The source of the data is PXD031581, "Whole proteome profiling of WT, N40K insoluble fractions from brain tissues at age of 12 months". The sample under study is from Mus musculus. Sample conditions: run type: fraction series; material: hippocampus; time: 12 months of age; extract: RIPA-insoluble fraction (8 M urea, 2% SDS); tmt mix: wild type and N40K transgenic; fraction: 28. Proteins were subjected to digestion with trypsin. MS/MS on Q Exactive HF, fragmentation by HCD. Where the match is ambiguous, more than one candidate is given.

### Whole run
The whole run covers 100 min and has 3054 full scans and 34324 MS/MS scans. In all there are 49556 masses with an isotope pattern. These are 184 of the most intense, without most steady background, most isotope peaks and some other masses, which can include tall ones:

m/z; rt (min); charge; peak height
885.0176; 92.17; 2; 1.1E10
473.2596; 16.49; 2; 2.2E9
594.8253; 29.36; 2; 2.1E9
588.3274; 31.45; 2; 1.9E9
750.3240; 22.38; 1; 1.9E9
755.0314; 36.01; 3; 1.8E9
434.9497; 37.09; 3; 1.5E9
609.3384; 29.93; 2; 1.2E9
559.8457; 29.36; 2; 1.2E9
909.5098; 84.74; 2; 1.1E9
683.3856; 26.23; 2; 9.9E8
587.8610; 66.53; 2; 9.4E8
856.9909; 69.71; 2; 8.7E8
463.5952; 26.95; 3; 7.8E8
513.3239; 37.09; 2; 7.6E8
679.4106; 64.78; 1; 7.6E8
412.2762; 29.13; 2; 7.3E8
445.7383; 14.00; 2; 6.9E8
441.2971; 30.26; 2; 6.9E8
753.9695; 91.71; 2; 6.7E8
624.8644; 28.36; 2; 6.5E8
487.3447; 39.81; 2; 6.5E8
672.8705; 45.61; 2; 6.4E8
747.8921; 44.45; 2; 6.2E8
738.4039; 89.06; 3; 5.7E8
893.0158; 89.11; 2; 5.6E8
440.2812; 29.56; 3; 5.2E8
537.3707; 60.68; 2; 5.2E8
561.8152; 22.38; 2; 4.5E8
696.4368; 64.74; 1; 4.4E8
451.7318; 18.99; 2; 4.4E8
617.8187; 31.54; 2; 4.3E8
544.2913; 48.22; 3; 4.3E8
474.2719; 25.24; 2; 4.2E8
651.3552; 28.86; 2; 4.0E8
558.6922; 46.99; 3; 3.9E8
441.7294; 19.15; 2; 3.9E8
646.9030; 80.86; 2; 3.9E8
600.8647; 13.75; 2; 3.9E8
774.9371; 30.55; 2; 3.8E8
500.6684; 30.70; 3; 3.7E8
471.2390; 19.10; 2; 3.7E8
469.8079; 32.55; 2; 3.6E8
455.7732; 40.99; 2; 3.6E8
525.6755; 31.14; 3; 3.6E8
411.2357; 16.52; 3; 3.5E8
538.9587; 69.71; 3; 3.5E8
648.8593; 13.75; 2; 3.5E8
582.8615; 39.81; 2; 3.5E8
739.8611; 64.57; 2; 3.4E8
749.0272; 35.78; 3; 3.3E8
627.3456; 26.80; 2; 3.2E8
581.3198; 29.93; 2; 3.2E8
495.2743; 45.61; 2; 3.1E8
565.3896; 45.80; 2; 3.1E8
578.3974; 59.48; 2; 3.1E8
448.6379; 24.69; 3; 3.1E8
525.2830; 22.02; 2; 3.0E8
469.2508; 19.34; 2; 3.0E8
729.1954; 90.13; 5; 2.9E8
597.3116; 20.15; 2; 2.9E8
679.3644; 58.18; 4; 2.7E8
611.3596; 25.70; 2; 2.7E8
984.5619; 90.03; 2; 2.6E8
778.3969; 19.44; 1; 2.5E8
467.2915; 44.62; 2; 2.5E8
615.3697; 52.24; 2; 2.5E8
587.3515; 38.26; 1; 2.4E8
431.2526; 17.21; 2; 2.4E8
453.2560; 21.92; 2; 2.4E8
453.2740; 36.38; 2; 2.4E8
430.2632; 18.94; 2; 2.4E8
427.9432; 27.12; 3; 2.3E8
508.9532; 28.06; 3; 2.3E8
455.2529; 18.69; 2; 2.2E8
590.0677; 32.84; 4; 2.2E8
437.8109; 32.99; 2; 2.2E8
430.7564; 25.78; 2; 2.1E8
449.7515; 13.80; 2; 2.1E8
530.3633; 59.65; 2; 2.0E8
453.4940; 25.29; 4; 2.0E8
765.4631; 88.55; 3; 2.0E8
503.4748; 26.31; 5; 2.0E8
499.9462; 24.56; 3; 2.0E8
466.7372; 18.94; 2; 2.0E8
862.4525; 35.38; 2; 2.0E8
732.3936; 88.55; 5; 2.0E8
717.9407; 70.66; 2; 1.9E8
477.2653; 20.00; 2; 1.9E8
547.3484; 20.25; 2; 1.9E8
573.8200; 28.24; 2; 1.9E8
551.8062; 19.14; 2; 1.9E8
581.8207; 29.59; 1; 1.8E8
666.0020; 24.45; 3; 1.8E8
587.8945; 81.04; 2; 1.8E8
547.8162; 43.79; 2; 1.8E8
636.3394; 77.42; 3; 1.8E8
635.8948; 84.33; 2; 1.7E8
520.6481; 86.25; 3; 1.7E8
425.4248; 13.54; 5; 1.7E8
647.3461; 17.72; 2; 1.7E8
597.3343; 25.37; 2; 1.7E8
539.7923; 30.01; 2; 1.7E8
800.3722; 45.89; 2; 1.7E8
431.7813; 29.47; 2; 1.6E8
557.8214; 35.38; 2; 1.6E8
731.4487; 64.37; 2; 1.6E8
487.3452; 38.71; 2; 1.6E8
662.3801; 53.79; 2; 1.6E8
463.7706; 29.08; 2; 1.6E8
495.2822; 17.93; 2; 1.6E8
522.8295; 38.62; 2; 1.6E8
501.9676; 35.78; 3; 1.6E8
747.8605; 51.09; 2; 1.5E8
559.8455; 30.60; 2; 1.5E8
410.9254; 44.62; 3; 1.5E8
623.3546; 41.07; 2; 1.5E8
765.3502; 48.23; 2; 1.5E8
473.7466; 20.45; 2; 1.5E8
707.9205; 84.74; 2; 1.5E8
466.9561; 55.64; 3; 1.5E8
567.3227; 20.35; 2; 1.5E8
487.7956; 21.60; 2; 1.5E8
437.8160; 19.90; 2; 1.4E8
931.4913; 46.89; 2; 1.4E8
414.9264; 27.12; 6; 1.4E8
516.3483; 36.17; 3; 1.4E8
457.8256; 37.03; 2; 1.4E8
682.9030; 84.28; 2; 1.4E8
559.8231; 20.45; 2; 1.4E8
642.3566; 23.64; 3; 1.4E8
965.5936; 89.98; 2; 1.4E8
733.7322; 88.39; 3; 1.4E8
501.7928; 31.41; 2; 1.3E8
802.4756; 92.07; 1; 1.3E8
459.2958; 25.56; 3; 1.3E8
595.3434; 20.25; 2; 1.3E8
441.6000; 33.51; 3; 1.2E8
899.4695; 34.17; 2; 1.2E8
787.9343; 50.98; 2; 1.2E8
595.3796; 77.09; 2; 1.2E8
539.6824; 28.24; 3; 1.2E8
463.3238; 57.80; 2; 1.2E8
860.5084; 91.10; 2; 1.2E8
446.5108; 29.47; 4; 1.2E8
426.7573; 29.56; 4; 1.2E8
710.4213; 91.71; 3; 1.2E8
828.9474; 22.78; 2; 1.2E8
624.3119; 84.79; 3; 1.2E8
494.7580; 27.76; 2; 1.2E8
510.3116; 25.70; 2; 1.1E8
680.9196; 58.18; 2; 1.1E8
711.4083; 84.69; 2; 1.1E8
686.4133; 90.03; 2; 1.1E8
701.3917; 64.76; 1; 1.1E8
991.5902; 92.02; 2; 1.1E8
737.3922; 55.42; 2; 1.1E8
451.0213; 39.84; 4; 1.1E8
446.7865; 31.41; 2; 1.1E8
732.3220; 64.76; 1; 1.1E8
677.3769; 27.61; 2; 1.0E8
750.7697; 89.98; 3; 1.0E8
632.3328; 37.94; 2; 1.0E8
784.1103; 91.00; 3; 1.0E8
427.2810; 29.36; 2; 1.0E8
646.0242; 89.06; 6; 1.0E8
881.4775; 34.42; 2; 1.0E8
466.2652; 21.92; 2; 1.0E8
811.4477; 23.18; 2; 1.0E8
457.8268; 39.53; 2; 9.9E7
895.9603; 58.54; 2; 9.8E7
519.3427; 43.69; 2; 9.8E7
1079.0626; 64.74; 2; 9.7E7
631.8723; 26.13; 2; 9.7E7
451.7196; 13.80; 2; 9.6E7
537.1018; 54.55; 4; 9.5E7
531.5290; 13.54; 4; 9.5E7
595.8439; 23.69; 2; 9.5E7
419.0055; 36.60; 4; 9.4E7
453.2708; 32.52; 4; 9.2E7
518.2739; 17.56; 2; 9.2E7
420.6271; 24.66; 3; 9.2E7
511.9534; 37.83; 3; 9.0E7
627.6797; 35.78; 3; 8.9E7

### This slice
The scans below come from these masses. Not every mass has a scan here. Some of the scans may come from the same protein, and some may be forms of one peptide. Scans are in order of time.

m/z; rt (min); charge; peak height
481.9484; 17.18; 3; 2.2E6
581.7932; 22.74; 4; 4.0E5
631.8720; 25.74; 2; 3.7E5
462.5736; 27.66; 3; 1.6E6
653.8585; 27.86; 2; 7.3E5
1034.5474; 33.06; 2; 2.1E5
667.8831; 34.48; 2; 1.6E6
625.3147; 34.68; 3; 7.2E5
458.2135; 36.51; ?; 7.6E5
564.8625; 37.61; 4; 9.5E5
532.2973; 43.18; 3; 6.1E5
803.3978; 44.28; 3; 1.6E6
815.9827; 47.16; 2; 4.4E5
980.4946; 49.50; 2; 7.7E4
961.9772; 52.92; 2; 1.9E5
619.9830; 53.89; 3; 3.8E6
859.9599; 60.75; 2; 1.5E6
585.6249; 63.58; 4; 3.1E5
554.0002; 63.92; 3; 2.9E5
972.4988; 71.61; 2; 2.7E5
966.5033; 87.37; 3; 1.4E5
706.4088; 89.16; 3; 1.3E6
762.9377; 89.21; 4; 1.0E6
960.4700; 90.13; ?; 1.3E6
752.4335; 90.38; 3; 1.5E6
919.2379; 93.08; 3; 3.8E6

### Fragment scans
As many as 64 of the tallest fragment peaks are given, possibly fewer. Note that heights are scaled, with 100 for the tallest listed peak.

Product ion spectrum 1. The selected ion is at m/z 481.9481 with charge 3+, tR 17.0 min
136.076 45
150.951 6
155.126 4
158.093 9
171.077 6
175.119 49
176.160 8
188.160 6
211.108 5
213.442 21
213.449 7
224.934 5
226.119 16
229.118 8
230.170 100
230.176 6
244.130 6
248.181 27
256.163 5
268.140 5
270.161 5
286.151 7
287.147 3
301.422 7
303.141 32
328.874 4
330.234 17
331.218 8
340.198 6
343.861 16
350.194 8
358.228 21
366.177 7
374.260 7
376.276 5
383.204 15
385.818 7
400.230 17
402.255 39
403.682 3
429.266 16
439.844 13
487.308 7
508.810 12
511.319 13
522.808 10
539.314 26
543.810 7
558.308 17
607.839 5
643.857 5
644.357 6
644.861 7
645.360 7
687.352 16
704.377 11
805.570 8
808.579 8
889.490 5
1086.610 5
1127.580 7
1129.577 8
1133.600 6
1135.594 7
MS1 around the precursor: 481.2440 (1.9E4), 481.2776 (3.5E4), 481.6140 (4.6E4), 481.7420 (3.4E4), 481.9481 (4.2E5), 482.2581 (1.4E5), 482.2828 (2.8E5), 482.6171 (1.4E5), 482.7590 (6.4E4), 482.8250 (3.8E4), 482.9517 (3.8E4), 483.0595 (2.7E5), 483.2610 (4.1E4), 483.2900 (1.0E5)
First choice: (tmt)-QAEEK(tmt)PQR, high, 99%
Peak assignments: 175.119 [y1] | 400.230 [y3] | 1086.610 [y7] | 543.810 [y7^2] | 358.228 [b1] | 429.266 [b2] | 558.308 [b3] | 687.352 [b4] | 522.808 [b5^2] | 158.093 [y1-NH3] | 286.151 [y2-NH3] | 383.204 [y3-NH3] | 330.234 [a1] | 230.170 [whole tag]

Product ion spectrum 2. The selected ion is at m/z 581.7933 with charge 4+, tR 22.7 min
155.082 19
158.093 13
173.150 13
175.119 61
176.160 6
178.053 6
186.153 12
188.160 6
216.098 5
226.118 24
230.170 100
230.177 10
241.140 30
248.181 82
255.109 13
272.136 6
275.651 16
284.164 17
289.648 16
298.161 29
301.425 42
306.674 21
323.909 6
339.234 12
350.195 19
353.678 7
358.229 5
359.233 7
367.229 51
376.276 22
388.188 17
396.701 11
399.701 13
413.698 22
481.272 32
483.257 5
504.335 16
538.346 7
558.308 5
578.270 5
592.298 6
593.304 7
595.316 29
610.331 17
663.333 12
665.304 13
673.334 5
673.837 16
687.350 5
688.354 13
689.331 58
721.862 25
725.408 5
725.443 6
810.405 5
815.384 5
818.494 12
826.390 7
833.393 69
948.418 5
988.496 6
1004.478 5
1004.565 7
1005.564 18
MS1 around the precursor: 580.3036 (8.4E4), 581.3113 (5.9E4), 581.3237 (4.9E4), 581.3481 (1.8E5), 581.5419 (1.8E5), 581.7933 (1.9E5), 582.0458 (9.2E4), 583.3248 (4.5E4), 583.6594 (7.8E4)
First choice: (tmt)-HNNQSAPGALRDPASGTMNR with an M+1 precursor, high, 99%
Peak assignments: 175.119 [y1] | 578.270 [y5] | 665.304 [y6] | 833.393 [y8] | 948.418 [y9] | 673.334 [y13^2] | 721.862 [y14^2] | 367.229 [b1] | 481.272 [b2] | 241.140 [b2^2] | 595.316 [b3] | 298.161 [b3^2] | 810.405 [b5] | 158.093 [y1-NH3] | 272.136 [y2-NH3] | 815.384 [y8-H2O] | 289.648 [b3-NH3^2] | 353.678 [b4-NH3^2] | 396.701 [b5-H2O^2] | 339.234 [a1] | 216.098 [internal ASG] | 226.118 [internal APG] | 610.331 [internal PGALRD] | 230.170 [whole tag] | 673.837 [y13^2 iso1]

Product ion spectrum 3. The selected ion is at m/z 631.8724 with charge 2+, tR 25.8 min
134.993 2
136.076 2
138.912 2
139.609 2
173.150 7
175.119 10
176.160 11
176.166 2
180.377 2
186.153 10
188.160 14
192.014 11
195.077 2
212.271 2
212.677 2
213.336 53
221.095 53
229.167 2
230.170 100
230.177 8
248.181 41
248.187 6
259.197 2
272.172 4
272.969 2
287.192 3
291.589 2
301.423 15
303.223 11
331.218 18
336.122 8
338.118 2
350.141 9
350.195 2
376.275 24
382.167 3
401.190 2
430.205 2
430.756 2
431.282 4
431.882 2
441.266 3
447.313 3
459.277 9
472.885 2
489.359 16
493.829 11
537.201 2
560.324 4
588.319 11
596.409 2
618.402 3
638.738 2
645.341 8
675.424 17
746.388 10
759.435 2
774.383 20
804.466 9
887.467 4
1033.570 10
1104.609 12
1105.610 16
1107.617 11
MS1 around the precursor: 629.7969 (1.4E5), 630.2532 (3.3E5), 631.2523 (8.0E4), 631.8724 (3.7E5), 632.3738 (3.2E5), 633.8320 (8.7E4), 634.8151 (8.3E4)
First choice: (tmt)-TQEGELK(tmt), high, 99%
Peak assignments: 376.275 [y1] | 489.359 [y2] | 618.402 [y3] | 675.424 [y4] | 804.466 [y5] | 331.218 [b1] | 459.277 [b2] | 588.319 [b3] | 645.341 [b4] | 774.383 [b5] | 887.467 [b6] | 441.266 [b2-H2O] | 303.223 [a1] | 431.282 [a2] | 560.324 [a3] | 746.388 [a5] | 230.170 [whole tag]

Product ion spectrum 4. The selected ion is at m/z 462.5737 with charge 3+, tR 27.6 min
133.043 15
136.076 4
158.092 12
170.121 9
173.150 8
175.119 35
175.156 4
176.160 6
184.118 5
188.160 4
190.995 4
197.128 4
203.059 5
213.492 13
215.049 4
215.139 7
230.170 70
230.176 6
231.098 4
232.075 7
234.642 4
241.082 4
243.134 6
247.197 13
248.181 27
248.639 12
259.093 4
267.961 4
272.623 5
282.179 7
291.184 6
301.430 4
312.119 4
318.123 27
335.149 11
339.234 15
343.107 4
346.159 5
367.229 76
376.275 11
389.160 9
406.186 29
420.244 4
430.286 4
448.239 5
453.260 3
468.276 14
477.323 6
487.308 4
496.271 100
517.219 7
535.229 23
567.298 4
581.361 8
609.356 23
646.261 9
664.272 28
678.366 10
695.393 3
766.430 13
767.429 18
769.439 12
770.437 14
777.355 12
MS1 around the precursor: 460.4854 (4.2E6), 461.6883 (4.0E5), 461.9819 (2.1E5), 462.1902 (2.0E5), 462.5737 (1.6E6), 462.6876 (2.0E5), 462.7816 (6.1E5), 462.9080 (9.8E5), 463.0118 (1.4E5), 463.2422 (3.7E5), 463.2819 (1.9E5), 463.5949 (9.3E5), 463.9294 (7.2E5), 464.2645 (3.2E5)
First choice: (tmt)-HELLEEAC(cam)R, high, 99%
Peak assignments: 175.119 [y1] | 335.149 [y2] | 406.186 [y3] | 535.229 [y4] | 664.272 [y5] | 777.355 [y6] | 367.229 [b1] | 184.118 [b1^2] | 496.271 [b2] | 248.639 [b2^2] | 609.356 [b3] | 158.092 [y1-NH3] | 318.123 [y2-NH3] | 389.160 [y3-NH3] | 517.219 [y4-H2O] | 646.261 [y5-H2O] | 339.234 [a1] | 468.276 [a2] | 581.361 [a3] | 215.139 [internal EL-CO] | 231.098 [internal EE-CO] | 232.075 [internal AC(cam)] | 241.082 [internal EE-H2O] | 243.134 [internal EL] | 259.093 [internal EE] | 133.043 [immonium C(cam)] | 230.170 [whole tag]

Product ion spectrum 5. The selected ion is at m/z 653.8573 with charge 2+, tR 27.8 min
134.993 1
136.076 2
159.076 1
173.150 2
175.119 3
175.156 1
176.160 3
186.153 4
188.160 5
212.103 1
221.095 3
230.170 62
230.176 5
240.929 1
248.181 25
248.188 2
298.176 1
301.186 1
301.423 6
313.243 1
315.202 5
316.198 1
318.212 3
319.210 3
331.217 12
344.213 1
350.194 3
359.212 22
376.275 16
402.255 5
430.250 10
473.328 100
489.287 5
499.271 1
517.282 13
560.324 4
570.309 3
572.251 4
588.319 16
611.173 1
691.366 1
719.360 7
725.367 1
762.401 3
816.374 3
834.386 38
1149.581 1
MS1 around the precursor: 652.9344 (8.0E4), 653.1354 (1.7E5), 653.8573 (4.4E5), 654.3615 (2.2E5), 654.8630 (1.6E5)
First choice: (tmt)-EASAMDPK(tmt), high, 99%
Peak assignments: 376.275 [y1] | 473.328 [y2] | 359.212 [b1] | 430.250 [b2] | 517.282 [b3] | 588.319 [b4] | 719.360 [b5] | 834.386 [b6] | 499.271 [b3-H2O] | 570.309 [b4-H2O] | 816.374 [b6-H2O] | 331.217 [a1] | 402.255 [a2] | 489.287 [a3] | 560.324 [a4] | 691.366 [a5] | 159.076 [internal AS] | 230.170 [whole tag]

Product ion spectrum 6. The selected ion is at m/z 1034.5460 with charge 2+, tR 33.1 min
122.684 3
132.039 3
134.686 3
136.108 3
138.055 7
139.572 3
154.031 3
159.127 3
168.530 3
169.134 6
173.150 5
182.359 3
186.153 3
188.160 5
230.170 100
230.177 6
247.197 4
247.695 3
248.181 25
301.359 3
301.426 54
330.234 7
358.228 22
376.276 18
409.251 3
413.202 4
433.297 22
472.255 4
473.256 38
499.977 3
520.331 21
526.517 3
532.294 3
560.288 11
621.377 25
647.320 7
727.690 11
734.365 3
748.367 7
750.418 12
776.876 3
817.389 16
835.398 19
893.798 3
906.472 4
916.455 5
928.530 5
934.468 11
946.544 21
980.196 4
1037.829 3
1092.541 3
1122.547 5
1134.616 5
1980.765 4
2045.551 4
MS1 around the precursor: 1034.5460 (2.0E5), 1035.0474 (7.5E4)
First choice: (tmt)-QDSSTSVTSPVETSGK(tmt), high, 99%
Peak assignments: 376.276 [y1] | 433.297 [y2] | 520.331 [y3] | 621.377 [y4] | 750.418 [y5] | 946.544 [y7] | 1134.616 [y9] | 358.228 [b1] | 473.256 [b2] | 560.288 [b3] | 647.320 [b4] | 748.367 [b5] | 835.398 [b6] | 934.468 [b7] | 1122.547 [b9] | 928.530 [y7-H2O] | 817.389 [b6-H2O] | 916.455 [b7-H2O] | 330.234 [a1] | 532.294 [a3] | 906.472 [a7] | 413.202 [internal SPVE] | 230.170 [whole tag]

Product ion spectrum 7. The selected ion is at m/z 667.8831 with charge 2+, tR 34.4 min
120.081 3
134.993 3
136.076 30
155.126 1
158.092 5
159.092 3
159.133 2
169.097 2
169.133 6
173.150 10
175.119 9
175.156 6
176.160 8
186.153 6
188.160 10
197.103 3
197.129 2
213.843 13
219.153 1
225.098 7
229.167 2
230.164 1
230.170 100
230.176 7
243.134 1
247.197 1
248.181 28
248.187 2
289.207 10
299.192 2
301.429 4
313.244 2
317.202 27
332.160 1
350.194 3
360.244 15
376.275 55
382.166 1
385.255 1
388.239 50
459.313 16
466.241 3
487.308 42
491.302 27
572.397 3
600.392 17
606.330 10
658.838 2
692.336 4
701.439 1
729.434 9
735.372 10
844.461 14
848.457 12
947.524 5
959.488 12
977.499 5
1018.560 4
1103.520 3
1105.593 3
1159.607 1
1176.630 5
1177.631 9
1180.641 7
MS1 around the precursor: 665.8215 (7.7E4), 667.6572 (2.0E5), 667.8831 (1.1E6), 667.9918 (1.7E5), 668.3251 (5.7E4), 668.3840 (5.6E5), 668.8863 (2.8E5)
First choice: (tmt)-SAVLEDDK(tmt), high, 99%
Peak assignments: 376.275 [y1] | 491.302 [y2] | 606.330 [y3] | 735.372 [y4] | 848.457 [y5] | 947.524 [y6] | 1018.560 [y7] | 317.202 [b1] | 388.239 [b2] | 487.308 [b3] | 600.392 [b4] | 729.434 [b5] | 844.461 [b6] | 959.488 [b7] | 289.207 [a1] | 360.244 [a2] | 459.313 [a3] | 572.397 [a4] | 701.439 [a5] | 243.134 [internal LE] | 230.170 [whole tag]

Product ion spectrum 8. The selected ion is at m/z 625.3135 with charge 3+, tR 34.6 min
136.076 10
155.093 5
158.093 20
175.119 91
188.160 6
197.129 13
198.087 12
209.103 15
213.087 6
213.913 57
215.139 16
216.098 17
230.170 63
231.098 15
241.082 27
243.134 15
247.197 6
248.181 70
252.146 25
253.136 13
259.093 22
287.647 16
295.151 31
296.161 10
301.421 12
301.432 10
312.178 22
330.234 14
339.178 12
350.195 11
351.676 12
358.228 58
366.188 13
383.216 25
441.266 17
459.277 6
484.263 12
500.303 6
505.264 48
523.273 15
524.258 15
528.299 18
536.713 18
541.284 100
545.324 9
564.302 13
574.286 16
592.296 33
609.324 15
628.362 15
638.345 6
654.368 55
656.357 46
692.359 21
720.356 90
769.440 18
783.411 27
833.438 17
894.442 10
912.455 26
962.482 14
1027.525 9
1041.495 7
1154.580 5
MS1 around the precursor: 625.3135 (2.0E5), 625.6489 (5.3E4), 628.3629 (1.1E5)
First choice: (tmt)-QM(ox)SQLEEELGTAHR, high, 99%
Peak assignments: 175.119 [y1] | 312.178 [y2] | 383.216 [y3] | 484.263 [y4] | 541.284 [y5] | 654.368 [y6] | 783.411 [y7] | 912.455 [y8] | 1041.495 [y9] | 1154.580 [y10] | 358.228 [b1] | 505.264 [b2] | 592.296 [b3] | 720.356 [b4] | 833.438 [b5] | 962.482 [b6] | 158.093 [y1-NH3] | 295.151 [y2-NH3] | 366.188 [y3-NH3] | 523.273 [y5-H2O] | 524.258 [y5-NH3] | 894.442 [y8-H2O] | 441.266 [b2-CH4SO] | 528.299 [b3-CH4SO] | 574.286 [b3-H2O] | 656.357 [b4-CH4SO] | 769.440 [b5-CH4SO] | 1027.525 [b7-CH4SO] | 330.234 [a1] | 564.302 [a3] | 692.359 [a4] | 198.087 [internal SQ-H2O] | 209.103 [internal AH] | 215.139 [internal LE-CO] | 216.098 [internal SQ] | 231.098 [internal EE-CO] | 241.082 [internal EE-H2O] | 243.134 [internal LE] | 259.093 [internal EE] | 230.170 [whole tag]

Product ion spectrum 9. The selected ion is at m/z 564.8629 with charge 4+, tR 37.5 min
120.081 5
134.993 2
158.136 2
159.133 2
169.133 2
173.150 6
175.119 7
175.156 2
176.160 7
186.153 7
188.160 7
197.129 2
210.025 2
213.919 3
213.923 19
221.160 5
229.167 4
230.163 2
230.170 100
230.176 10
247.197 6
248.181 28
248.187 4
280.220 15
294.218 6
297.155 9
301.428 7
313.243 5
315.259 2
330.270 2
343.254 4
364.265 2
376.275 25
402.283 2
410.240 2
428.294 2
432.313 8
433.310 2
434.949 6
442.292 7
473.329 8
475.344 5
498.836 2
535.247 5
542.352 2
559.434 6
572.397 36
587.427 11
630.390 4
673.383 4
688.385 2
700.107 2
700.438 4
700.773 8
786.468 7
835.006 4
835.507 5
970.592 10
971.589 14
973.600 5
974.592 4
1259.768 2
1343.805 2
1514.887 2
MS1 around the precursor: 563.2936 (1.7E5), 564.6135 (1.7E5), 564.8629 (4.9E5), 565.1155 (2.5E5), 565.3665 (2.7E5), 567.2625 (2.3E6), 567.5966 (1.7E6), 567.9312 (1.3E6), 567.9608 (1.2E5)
First choice: (tmt)-K(tmt)PAQLSENK(tmt)PVK(tmt) with an M+1 precursor, high, 99%
Peak assignments: 376.275 [y1] | 475.344 [y2] | 572.397 [y3] | 1259.768 [y7] | 630.390 [y7^2] | 835.006 [y11^2] | 587.427 [b1] | 294.218 [b1^2] | 442.292 [b4^2] | 498.836 [b5^2] | 542.352 [b6^2] | 559.434 [a1] | 297.155 [internal PAQ] | 410.240 [internal PAQL] | 688.385 [internal SENK(tmt)] | 230.170 [whole tag] | 835.507 [y11^2 iso1]

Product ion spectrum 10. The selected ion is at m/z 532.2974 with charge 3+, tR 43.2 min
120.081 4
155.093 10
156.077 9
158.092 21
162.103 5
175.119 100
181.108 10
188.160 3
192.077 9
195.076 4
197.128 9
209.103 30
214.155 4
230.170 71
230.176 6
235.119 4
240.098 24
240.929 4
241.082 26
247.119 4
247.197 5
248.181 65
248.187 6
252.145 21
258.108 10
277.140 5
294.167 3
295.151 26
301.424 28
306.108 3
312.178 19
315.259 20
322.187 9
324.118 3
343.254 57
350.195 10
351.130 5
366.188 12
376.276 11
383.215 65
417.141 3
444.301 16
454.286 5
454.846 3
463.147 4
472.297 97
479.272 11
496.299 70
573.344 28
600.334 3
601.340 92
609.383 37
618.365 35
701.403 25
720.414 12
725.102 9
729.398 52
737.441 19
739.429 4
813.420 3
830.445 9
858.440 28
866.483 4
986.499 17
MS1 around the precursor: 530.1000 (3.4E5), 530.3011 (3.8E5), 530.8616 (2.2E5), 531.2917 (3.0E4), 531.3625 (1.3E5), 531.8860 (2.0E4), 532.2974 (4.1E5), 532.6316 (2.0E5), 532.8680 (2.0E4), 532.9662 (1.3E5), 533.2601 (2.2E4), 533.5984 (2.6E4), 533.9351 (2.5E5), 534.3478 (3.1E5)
First choice: (tmt)-LEEQEQLLAHR, high, 99%
Peak assignments: 175.119 [y1] | 312.178 [y2] | 383.215 [y3] | 496.299 [y4] | 609.383 [y5] | 737.441 [y6] | 866.483 [y7] | 343.254 [b1] | 472.297 [b2] | 601.340 [b3] | 729.398 [b4] | 858.440 [b5] | 986.499 [b6] | 158.092 [y1-NH3] | 294.167 [y2-H2O] | 295.151 [y2-NH3] | 366.188 [y3-NH3] | 479.272 [y4-NH3] | 720.414 [y6-NH3] | 454.286 [b2-H2O] | 315.259 [a1] | 444.301 [a2] | 573.344 [a3] | 701.403 [a4] | 830.445 [a5] | 181.108 [internal AH-CO] | 209.103 [internal AH] | 240.098 [internal EQ-H2O] | 258.108 [internal EQ] | 322.187 [internal LAH] | 230.170 [whole tag]

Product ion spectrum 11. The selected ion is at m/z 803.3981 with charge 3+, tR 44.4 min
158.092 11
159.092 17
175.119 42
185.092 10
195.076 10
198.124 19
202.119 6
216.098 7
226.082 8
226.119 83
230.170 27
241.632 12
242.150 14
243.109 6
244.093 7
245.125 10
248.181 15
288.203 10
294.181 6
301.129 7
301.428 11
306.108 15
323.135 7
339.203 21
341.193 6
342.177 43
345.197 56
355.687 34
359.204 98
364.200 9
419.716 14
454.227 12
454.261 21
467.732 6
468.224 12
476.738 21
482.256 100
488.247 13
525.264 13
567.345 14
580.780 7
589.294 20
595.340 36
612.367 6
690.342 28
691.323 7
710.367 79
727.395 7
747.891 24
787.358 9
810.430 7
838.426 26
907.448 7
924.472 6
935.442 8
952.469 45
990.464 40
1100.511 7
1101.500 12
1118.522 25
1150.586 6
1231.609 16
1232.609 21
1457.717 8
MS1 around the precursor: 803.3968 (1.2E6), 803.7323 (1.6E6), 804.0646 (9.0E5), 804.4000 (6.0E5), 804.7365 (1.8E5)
First choice: (tmt)-N(deam)HLDQNPQLQWNTTEPSR, high, 99%
Peak assignments: 175.119 [y1] | 359.204 [y3] | 488.247 [y4] | 589.294 [y5] | 690.342 [y6] | 990.464 [y8] | 1118.522 [y9] | 1231.609 [y10] | 345.197 [b1] | 482.256 [b2] | 241.632 [b2^2] | 595.340 [b3] | 710.367 [b4] | 355.687 [b4^2] | 838.426 [b5] | 419.716 [b5^2] | 952.469 [b6] | 476.738 [b6^2] | 525.264 [b7^2] | 158.092 [y1-NH3] | 245.125 [y2-NH3] | 341.193 [y3-H2O] | 342.177 [y3-NH3] | 787.358 [y7-NH3] | 1100.511 [y9-H2O] | 1101.500 [y9-NH3] | 935.442 [b6-NH3] | 467.732 [b6-H2O^2] | 468.224 [b6-NH3^2] | 580.780 [b8-NH3^2] | 454.261 [a2] | 567.345 [a3] | 810.430 [a5] | 924.472 [a6] | 185.092 [internal PS] | 198.124 [internal PQ-CO] | 216.098 [internal NT] | 226.119 [internal PQ] | 242.150 [internal QL] | 243.109 [internal QN] | 244.093 [internal DQ] | 301.129 [internal WN] | 339.203 [internal PQL] | 159.092 [immonium W] | 230.170 [whole tag] | 1232.609 [y10 iso1]

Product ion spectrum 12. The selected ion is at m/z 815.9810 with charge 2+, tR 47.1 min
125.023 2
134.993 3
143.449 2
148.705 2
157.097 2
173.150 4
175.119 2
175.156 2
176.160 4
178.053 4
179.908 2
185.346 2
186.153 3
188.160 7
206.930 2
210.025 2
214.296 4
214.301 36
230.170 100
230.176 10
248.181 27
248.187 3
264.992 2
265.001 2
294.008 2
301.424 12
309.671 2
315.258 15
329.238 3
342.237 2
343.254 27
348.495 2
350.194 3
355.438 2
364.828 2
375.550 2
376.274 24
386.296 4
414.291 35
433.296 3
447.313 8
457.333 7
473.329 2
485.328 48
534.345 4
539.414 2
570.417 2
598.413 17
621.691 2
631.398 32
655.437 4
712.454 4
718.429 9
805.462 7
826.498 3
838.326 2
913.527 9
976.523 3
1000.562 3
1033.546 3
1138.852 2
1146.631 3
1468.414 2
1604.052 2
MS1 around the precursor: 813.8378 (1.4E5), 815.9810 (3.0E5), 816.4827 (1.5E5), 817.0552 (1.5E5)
First choice: (tmt)-LAALGGNSSPSAK(tmt), high, 99%
Peak assignments: 376.274 [y1] | 447.313 [y2] | 534.345 [y3] | 631.398 [y4] | 718.429 [y5] | 805.462 [y6] | 976.523 [y8] | 1033.546 [y9] | 1146.631 [y10] | 343.254 [b1] | 414.291 [b2] | 485.328 [b3] | 598.413 [b4] | 655.437 [b5] | 712.454 [b6] | 826.498 [b7] | 913.527 [b8] | 1000.562 [b9] | 315.258 [a1] | 386.296 [a2] | 457.333 [a3] | 570.417 [a4] | 230.170 [whole tag]

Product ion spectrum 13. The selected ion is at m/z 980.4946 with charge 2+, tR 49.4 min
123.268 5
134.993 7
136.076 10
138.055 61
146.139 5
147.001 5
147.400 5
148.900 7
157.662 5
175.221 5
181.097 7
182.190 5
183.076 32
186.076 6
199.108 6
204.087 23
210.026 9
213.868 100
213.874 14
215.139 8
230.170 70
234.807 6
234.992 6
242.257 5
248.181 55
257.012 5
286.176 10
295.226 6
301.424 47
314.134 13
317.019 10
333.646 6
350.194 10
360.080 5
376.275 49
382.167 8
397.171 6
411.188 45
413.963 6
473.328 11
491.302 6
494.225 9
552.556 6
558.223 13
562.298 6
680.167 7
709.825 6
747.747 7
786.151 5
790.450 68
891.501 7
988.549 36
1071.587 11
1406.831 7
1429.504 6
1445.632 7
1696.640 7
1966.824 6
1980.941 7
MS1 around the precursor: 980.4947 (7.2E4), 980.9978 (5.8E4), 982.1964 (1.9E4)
First choice: (ac)-SALTPPTDM(ox)PTPTTDK(tmt), fairly high, 90%
Peak assignments: 376.275 [y1] | 491.302 [y2] | 790.450 [y5] | 891.501 [y6] | 988.549 [y7] | 1071.587 [y8-CH4SO] | 183.076 [b2-H2O] | 286.176 [a3] | 314.134 [internal PTD] | 411.188 [internal PPTD] | 558.223 [internal PPTDM(ox)] | 230.170 [whole tag]

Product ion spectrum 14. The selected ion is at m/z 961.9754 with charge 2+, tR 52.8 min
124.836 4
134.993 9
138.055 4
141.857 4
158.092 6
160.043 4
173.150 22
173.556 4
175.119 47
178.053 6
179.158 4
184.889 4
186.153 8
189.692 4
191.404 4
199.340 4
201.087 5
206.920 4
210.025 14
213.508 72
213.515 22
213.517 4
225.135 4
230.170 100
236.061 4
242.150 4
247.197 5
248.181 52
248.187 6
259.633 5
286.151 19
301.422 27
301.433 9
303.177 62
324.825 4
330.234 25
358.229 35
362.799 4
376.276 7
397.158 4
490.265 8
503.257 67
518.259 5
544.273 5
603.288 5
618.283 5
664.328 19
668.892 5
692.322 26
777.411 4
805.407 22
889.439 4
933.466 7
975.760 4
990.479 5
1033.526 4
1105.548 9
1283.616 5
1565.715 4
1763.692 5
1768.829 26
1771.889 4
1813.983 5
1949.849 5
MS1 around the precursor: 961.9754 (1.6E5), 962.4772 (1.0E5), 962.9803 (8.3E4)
First choice: (tmt)-QC(cam)SSLQTAISDAEQR, high, 99%
Peak assignments: 175.119 [y1] | 303.177 [y2] | 503.257 [y4] | 618.283 [y5] | 889.439 [y8] | 990.479 [y9] | 1565.715 [y14] | 358.229 [b1] | 518.259 [b2] | 692.322 [b4] | 805.407 [b5] | 933.466 [b6] | 1105.548 [b8] | 158.092 [y1-NH3] | 286.151 [y2-NH3] | 330.234 [a1] | 490.265 [a2] | 664.328 [a4] | 777.411 [a5] | 230.170 [whole tag]

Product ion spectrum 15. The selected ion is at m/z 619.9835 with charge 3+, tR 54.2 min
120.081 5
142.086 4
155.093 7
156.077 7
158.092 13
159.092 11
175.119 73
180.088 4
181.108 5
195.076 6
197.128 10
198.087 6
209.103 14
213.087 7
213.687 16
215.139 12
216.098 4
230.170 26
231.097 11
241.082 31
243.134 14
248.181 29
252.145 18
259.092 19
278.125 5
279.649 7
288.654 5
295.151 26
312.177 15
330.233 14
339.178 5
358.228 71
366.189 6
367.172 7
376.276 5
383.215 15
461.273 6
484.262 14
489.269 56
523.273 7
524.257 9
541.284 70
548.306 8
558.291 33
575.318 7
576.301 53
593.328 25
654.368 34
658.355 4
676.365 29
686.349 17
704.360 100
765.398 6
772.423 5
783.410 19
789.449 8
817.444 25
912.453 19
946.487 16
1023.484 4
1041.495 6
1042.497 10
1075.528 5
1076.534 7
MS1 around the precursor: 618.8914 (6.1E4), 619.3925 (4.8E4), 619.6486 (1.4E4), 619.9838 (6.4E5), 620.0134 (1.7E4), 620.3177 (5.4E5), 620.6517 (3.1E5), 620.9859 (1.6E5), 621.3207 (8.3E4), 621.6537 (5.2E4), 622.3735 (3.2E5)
Against scan 8, the neutral mass is about 15.99 Da lighter. Recurring here: scan 8's y2, y3, y4, y5, y6, y7, y8 and y9. Shifted by that mass: that scan's b2 to 489.269, b3 to 576.301, b4 to 704.360, b5 to 817.444, b6 to 946.487.
First choice: (tmt)-QMSQLEEELGTAHR, high, 99%
Peak assignments: 175.119 [y1] | 312.177 [y2] | 383.215 [y3] | 484.262 [y4] | 541.284 [y5] | 654.368 [y6] | 783.410 [y7] | 912.453 [y8] | 1041.495 [y9] | 358.228 [b1] | 489.269 [b2] | 576.301 [b3] | 704.360 [b4] | 817.444 [b5] | 946.487 [b6] | 1075.528 [b7] | 158.092 [y1-NH3] | 295.151 [y2-NH3] | 366.189 [y3-NH3] | 523.273 [y5-H2O] | 524.257 [y5-NH3] | 765.398 [y7-H2O] | 1023.484 [y9-H2O] | 558.291 [b3-H2O] | 686.349 [b4-H2O] | 330.233 [a1] | 461.273 [a2] | 548.306 [a3] | 676.365 [a4] | 789.449 [a5] | 181.108 [internal AH-CO] | 198.087 [internal SQ-H2O] | 209.103 [internal AH] | 215.139 [internal LE-CO] | 216.098 [internal SQ] | 231.097 [internal EE-CO] | 241.082 [internal EE-H2O] | 243.134 [internal LE] | 259.092 [internal EE] | 367.172 [internal GTAH] | 230.170 [whole tag] | 1076.534 [b7 iso1]

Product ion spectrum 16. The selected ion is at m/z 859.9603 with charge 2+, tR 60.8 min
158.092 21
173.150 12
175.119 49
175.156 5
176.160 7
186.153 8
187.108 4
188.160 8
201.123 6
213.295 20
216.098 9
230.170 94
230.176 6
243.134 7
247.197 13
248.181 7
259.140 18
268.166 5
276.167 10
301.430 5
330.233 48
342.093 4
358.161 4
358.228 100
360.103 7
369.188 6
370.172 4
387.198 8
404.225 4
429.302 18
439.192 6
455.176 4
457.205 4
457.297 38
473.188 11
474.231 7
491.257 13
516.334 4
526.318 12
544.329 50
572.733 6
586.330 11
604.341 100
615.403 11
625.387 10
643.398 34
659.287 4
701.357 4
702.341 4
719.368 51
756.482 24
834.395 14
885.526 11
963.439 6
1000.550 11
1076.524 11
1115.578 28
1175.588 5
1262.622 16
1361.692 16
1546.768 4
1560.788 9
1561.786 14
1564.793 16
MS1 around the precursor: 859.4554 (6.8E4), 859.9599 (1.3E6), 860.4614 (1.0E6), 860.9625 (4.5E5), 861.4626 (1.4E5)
First choice: (tmt)-QVSVLEDDLSQTR, high, 99%
Peak assignments: 175.119 [y1] | 276.167 [y2] | 404.225 [y3] | 491.257 [y4] | 604.341 [y5] | 719.368 [y6] | 834.395 [y7] | 963.439 [y8] | 1076.524 [y9] | 1175.588 [y10] | 1262.622 [y11] | 1361.692 [y12] | 358.228 [b1] | 457.297 [b2] | 544.329 [b3] | 643.398 [b4] | 756.482 [b5] | 885.526 [b6] | 1000.550 [b7] | 1115.578 [b8] | 158.092 [y1-NH3] | 259.140 [y2-NH3] | 387.198 [y3-NH3] | 474.231 [y4-NH3] | 586.330 [y5-H2O] | 701.357 [y6-H2O] | 702.341 [y6-NH3] | 526.318 [b3-H2O] | 625.387 [b4-H2O] | 330.233 [a1] | 429.302 [a2] | 516.334 [a3] | 615.403 [a4] | 187.108 [internal VS] | 201.123 [internal LS] | 216.098 [internal SQ] | 243.134 [internal LE] | 342.093 [internal EDD-H2O] | 358.161 [internal LED] | 360.103 [internal EDD] | 473.188 [internal LEDD] | 230.170 [whole tag]

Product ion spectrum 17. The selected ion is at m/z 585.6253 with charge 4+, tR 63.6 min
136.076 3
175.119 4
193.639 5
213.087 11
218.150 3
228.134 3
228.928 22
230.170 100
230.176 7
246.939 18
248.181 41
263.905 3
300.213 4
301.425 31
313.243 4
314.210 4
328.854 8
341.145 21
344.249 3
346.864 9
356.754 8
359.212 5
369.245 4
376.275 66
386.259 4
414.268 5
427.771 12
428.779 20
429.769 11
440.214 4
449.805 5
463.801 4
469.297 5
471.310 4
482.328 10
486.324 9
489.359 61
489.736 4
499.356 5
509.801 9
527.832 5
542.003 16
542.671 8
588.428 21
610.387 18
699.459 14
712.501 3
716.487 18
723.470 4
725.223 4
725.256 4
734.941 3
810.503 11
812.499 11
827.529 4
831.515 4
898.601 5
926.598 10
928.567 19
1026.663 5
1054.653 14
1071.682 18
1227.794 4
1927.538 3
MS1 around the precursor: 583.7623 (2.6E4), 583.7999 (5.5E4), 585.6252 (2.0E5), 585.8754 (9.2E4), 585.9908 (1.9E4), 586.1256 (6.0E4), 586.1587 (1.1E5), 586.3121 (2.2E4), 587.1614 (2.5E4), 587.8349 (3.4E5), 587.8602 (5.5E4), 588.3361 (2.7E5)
First choice: (tmt)-RLQLSVQK(tmt)PDQVIK(tmt), high, 99%
Peak assignments: 376.275 [y1] | 489.359 [y2] | 588.428 [y3] | 716.487 [y4] | 831.515 [y5] | 928.567 [y6] | 193.639 [b1^2] | 499.356 [b2] | 314.210 [b3^2] | 827.529 [b5] | 414.268 [b5^2] | 926.598 [b6] | 463.801 [b6^2] | 1054.653 [b7] | 527.832 [b7^2] | 471.310 [b8^3] | 812.499 [b10^2] | 542.003 [b10^3] | 699.459 [y4-NH3] | 482.328 [b2-NH3] | 610.387 [b3-NH3] | 723.470 [b4-NH3] | 810.503 [b5-NH3] | 898.601 [a6] | 1026.663 [a7] | 213.087 [internal PD] | 228.134 [internal VQ] | 341.145 [internal PDQ] | 440.214 [internal PDQV] | 486.324 [internal QK(tmt)] | 230.170 [whole tag]

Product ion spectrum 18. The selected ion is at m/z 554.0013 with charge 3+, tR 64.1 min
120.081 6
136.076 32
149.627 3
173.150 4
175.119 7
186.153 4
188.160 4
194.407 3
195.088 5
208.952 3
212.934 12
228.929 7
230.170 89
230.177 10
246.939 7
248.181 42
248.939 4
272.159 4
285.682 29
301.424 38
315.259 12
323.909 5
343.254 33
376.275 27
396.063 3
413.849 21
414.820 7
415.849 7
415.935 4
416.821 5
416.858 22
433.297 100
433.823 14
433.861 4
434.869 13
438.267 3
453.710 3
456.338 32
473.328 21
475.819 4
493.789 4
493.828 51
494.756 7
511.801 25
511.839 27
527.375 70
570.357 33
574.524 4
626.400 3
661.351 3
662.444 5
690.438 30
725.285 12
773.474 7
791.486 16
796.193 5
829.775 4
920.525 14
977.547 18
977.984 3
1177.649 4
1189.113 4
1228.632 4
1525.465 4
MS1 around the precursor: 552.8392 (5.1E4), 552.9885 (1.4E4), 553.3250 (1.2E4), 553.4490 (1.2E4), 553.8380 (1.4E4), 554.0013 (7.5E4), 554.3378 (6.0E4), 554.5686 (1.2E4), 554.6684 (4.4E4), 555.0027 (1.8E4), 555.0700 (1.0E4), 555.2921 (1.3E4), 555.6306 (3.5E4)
First choice: (tmt)-ILAYTEGLHGK(tmt), high, 99%
Peak assignments: 376.275 [y1] | 433.297 [y2] | 570.357 [y3] | 285.682 [y3^2] | 343.254 [b1] | 456.338 [b2] | 527.375 [b3] | 690.438 [b4] | 791.486 [b5] | 920.525 [b6] | 977.547 [b7] | 773.474 [b5-H2O] | 315.259 [a1] | 662.444 [a4] | 195.088 [internal HG] | 136.076 [immonium Y] | 230.170 [whole tag]

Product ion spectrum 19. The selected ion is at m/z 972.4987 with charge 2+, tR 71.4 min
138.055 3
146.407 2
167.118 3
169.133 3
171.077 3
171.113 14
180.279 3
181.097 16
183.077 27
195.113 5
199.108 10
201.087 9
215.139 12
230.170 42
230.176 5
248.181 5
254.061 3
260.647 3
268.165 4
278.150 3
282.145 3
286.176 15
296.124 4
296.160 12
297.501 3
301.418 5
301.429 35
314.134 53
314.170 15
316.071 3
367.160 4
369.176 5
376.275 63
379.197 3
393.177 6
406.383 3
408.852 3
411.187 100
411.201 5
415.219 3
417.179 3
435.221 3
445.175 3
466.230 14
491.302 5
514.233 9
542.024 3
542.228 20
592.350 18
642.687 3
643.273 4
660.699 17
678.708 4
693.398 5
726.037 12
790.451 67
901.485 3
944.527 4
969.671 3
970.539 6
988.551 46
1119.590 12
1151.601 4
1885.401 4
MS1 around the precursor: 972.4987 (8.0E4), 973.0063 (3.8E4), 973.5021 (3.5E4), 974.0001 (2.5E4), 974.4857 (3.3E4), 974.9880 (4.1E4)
Compared with scan 13, the neutral mass is about 15.99 Da lighter. The peaks in common include that scan's y1, y2, y5 and y7.
First choice: (ac)-SALTPPTDMPTPTTDK(tmt), high, 99%
Peak assignments: 376.275 [y1] | 491.302 [y2] | 592.350 [y3] | 693.398 [y4] | 790.451 [y5] | 988.551 [y7] | 1119.590 [y8] | 201.087 [b2] | 314.170 [b3] | 415.219 [b4] | 970.539 [y7-H2O] | 183.077 [b2-H2O] | 296.160 [b3-H2O] | 286.176 [a3] | 296.124 [internal PTD-H2O] | 314.134 [internal PTD] | 411.187 [internal PPTD] | 445.175 [internal PTDM] | 542.228 [internal PPTDM] | 643.273 [internal PTDMPT] | 230.170 [whole tag]

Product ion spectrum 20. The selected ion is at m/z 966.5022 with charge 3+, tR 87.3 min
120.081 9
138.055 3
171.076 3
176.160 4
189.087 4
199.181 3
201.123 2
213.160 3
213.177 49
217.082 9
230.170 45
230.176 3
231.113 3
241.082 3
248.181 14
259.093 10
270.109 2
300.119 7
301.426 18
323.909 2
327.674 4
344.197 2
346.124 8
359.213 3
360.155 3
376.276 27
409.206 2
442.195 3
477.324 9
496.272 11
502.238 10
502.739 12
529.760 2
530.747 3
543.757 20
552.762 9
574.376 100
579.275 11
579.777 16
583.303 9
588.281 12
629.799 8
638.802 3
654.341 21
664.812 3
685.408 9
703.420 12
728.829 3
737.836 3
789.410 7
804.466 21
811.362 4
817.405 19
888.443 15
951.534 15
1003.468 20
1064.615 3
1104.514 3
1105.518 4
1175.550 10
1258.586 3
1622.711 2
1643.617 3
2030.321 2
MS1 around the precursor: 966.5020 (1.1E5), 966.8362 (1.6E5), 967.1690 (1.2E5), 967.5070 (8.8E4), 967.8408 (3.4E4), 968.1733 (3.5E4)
First choice: (tmt)-EHSAYADTATSEEVLLFTEPTK(tmt), high, 99%
Peak assignments: 376.276 [y1] | 477.324 [y2] | 574.376 [y3] | 703.420 [y4] | 804.466 [y5] | 951.534 [y6] | 1064.615 [y7] | 359.213 [b1] | 496.272 [b2] | 583.303 [b3] | 654.341 [b4] | 327.674 [b4^2] | 817.405 [b5] | 409.206 [b5^2] | 888.443 [b6] | 1003.468 [b7] | 502.238 [b7^2] | 1104.514 [b8] | 552.762 [b8^2] | 1175.550 [b9] | 588.281 [b9^2] | 638.802 [b10^2] | 811.362 [b13^2] | 685.408 [y4-H2O] | 543.757 [b8-H2O^2] | 579.275 [b9-H2O^2] | 1258.586 [b10-H2O] | 629.799 [b10-H2O^2] | 737.836 [b12-H2O^2] | 789.410 [a5] | 171.076 [internal TS-H2O] | 189.087 [internal TS] | 213.160 [internal VL] | 217.082 [internal DT] | 241.082 [internal EE-H2O] | 259.093 [internal EE] | 346.124 [internal SEE] | 120.081 [immonium F] | 230.170 [whole tag] | 502.739 [b7^2 iso1] | 1105.518 [b8 iso1]

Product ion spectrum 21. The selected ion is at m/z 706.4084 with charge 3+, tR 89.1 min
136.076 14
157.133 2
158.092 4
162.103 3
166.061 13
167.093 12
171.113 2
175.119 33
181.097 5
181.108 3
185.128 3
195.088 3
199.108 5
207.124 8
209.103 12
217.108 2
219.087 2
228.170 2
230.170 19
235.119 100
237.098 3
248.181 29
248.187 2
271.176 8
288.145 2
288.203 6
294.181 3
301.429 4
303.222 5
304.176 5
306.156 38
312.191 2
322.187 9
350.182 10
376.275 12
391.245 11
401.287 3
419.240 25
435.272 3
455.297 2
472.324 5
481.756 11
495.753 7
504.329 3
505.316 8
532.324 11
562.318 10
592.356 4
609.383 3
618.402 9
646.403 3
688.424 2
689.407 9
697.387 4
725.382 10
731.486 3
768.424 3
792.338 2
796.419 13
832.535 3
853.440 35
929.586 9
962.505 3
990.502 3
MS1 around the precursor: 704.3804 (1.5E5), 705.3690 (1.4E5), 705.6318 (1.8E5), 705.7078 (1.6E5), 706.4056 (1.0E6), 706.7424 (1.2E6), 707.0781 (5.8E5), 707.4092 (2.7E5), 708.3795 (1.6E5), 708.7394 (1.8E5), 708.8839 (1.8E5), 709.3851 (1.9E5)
First choice: (tmt)-FGQYAGHVVPTILEK(tmt), high, 99%
Peak assignments: 376.275 [y1] | 505.316 [y2] | 618.402 [y3] | 731.486 [y4] | 832.535 [y5] | 929.586 [y6] | 562.318 [b3] | 725.382 [b4] | 796.419 [b5] | 853.440 [b6] | 990.502 [b7] | 495.753 [b7^2] | 697.387 [a4] | 768.424 [a5] | 962.505 [a7] | 294.181 [internal PTI-H2O] | 312.191 [internal PTI] | 136.076 [immonium Y] | 230.170 [whole tag]

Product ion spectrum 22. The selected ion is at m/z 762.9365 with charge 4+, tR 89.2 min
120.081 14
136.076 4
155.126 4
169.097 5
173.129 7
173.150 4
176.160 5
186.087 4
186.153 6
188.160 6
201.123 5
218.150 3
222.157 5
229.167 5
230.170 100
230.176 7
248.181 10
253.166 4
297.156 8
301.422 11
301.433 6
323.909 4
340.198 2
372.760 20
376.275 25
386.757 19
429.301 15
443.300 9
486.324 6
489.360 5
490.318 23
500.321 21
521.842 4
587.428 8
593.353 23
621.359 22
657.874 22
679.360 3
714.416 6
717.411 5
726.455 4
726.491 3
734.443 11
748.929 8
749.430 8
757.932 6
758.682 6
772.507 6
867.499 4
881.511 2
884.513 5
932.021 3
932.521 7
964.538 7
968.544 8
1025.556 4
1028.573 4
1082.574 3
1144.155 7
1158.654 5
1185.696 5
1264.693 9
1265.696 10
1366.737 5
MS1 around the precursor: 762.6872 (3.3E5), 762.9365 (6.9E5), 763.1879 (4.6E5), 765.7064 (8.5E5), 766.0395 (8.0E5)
First choice: (tmt)-K(tmt)GQLNADEISLRPAQSFLMNK(tmt) with an M+1 precursor, fairly high, 90%
Peak assignments: 376.275 [y1] | 490.318 [y2] | 621.359 [y3] | 734.443 [y4] | 881.511 [y5] | 968.544 [y6] | 1264.693 [y9] | 867.499 [y13^2] | 932.021 [y14^2] | 587.428 [b1] | 772.507 [b3] | 386.757 [b3^2] | 443.300 [b4^2] | 500.321 [b5^2] | 1185.696 [b7] | 593.353 [b7^2] | 657.874 [b8^2] | 714.416 [b9^2] | 757.932 [b10^2] | 717.411 [y4-NH3] | 748.929 [b10-H2O^2] | 169.097 [internal PA] | 173.129 [internal IS-CO] | 186.087 [internal GQ] | 201.123 [internal IS] | 297.156 [internal PAQ] | 120.081 [immonium F] | 230.170 [whole tag] | 749.430 [b10-H2O^2 iso1] | 932.521 [y14^2 iso1] | 1265.696 [y9 iso1]

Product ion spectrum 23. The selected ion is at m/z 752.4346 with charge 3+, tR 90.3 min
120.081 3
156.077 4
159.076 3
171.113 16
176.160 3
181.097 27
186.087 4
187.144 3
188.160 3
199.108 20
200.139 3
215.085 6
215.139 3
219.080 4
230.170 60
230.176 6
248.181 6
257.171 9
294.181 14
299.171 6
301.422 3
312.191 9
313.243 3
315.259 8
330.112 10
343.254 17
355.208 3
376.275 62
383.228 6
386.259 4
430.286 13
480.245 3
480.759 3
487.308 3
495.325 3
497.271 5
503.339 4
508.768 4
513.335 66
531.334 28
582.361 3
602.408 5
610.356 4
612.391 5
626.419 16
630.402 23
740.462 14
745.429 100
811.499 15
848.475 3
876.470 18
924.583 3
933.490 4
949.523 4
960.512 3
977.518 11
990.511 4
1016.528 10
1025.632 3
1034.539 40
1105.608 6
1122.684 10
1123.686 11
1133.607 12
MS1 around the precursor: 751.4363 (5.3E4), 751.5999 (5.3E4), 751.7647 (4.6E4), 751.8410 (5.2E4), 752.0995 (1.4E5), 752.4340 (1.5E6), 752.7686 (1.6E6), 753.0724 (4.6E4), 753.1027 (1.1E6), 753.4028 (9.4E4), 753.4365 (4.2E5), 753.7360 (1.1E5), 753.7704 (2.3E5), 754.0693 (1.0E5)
First choice: (tmt)-LSTVDMTGVPTLANLHK(tmt), high, 99%
Peak assignments: 376.275 [y1] | 513.335 [y2] | 257.171 [y2^2] | 626.419 [y3] | 740.462 [y4] | 811.499 [y5] | 924.583 [y6] | 1025.632 [y7] | 1122.684 [y8] | 343.254 [b1] | 430.286 [b2] | 531.334 [b3] | 630.402 [b4] | 745.429 [b5] | 876.470 [b6] | 977.518 [b7] | 1034.539 [b8] | 1133.607 [b9] | 495.325 [y2-H2O] | 612.391 [b4-H2O] | 1016.528 [b8-H2O] | 315.259 [a1] | 503.339 [a3] | 602.408 [a4] | 848.475 [a6] | 949.523 [a7] | 1105.608 [a9] | 159.076 [internal TG] | 171.113 [internal PT-CO] | 181.097 [internal PT-H2O] | 186.087 [internal AN] | 187.144 [internal TL-CO] | 199.108 [internal PT] | 215.139 [internal TL] | 294.181 [internal PTL-H2O] | 299.171 [internal LAN] | 312.191 [internal PTL] | 383.228 [internal PTLA] | 497.271 [internal PTLAN] | 610.356 [internal PTLANL] | 230.170 [whole tag] | 1123.686 [y8 iso1]

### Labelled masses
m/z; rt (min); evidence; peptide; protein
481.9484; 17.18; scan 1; (tmt)-QAEEK(tmt)PQR; Ckap5
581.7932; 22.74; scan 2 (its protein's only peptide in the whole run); (tmt)-HNNQSAPGALRDPASGTMNR with an M+1 precursor; Secisbp2l (rests on one peptide)
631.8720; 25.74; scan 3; (tmt)-TQEGELK(tmt); Zmym4
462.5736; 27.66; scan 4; (tmt)-HELLEEAC(cam)R; Ppfia3
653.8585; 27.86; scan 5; (tmt)-EASAMDPK(tmt); Rps6kc1
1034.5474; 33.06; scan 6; (tmt)-QDSSTSVTSPVETSGK(tmt); Nktr
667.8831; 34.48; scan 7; (tmt)-SAVLEDDK(tmt); Acsl1
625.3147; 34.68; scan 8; (tmt)-QM(ox)SQLEEELGTAHR; Ppfia3
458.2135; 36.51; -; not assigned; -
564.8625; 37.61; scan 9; (tmt)-K(tmt)PAQLSENK(tmt)PVK(tmt) with an M+1 precursor; Nktr
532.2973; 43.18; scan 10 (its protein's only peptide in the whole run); (tmt)-LEEQEQLLAHR; Cep162 (rests on one peptide)
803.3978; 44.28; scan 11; (tmt)-N(deam)HLDQNPQLQWNTTEPSR; Gabbr2
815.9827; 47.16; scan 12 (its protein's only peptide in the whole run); (tmt)-LAALGGNSSPSAK(tmt); Rplp2 (rests on one peptide)
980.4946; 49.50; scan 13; (ac)-SALTPPTDM(ox)PTPTTDK(tmt); Rufy3
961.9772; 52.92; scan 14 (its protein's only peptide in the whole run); (tmt)-QC(cam)SSLQTAISDAEQR; Krt75 (or a close relative), a contaminant (rests on one peptide)
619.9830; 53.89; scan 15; (tmt)-QMSQLEEELGTAHR; Ppfia3
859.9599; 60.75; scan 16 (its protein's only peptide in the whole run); (tmt)-QVSVLEDDLSQTR; Ndel1 (rests on one peptide)
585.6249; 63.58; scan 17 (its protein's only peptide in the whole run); (tmt)-RLQLSVQK(tmt)PDQVIK(tmt); Med28 (rests on one peptide)
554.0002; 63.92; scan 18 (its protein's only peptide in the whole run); (tmt)-ILAYTEGLHGK(tmt); Lrba (rests on one peptide)
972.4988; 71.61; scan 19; (ac)-SALTPPTDMPTPTTDK(tmt); Rufy3
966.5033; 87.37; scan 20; (tmt)-EHSAYADTATSEEVLLFTEPTK(tmt); Rps6kc1
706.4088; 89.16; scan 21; (tmt)-FGQYAGHVVPTILEK(tmt); Ckap5
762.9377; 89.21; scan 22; (tmt)-K(tmt)GQLNADEISLRPAQSFLMNK(tmt) with an M+1 precursor; Eif4g2
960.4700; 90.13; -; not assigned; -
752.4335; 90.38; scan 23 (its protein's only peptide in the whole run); (tmt)-LSTVDMTGVPTLANLHK(tmt); Ptpmt1 (rests on one peptide)
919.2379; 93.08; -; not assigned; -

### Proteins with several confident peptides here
- Scans 1 and 21: 2 peptides of Cytoskeleton-associated protein 5 (Ckap5, A2AGT5). These scans cover residues 355-369 and 1434-1441 of its 2032 residues.
- Scans 4, 8 and 15: 2 peptides of Liprin-alpha-3 (Ppfia3, P60469). These scans cover residues 262-275 and 822-830 of its 1194 residues.
- Scans 5 and 20: 2 peptides of Ribosomal protein S6 kinase delta-1 (Rps6kc1, Q8BLK9). These scans cover residues 698-705 and 824-845 of its 1056 residues.
- Scans 6 and 9: 2 peptides of NK-tumor recognition protein (Nktr, P30415). These scans cover residues 568-579 and 1187-1202 of its 1453 residues.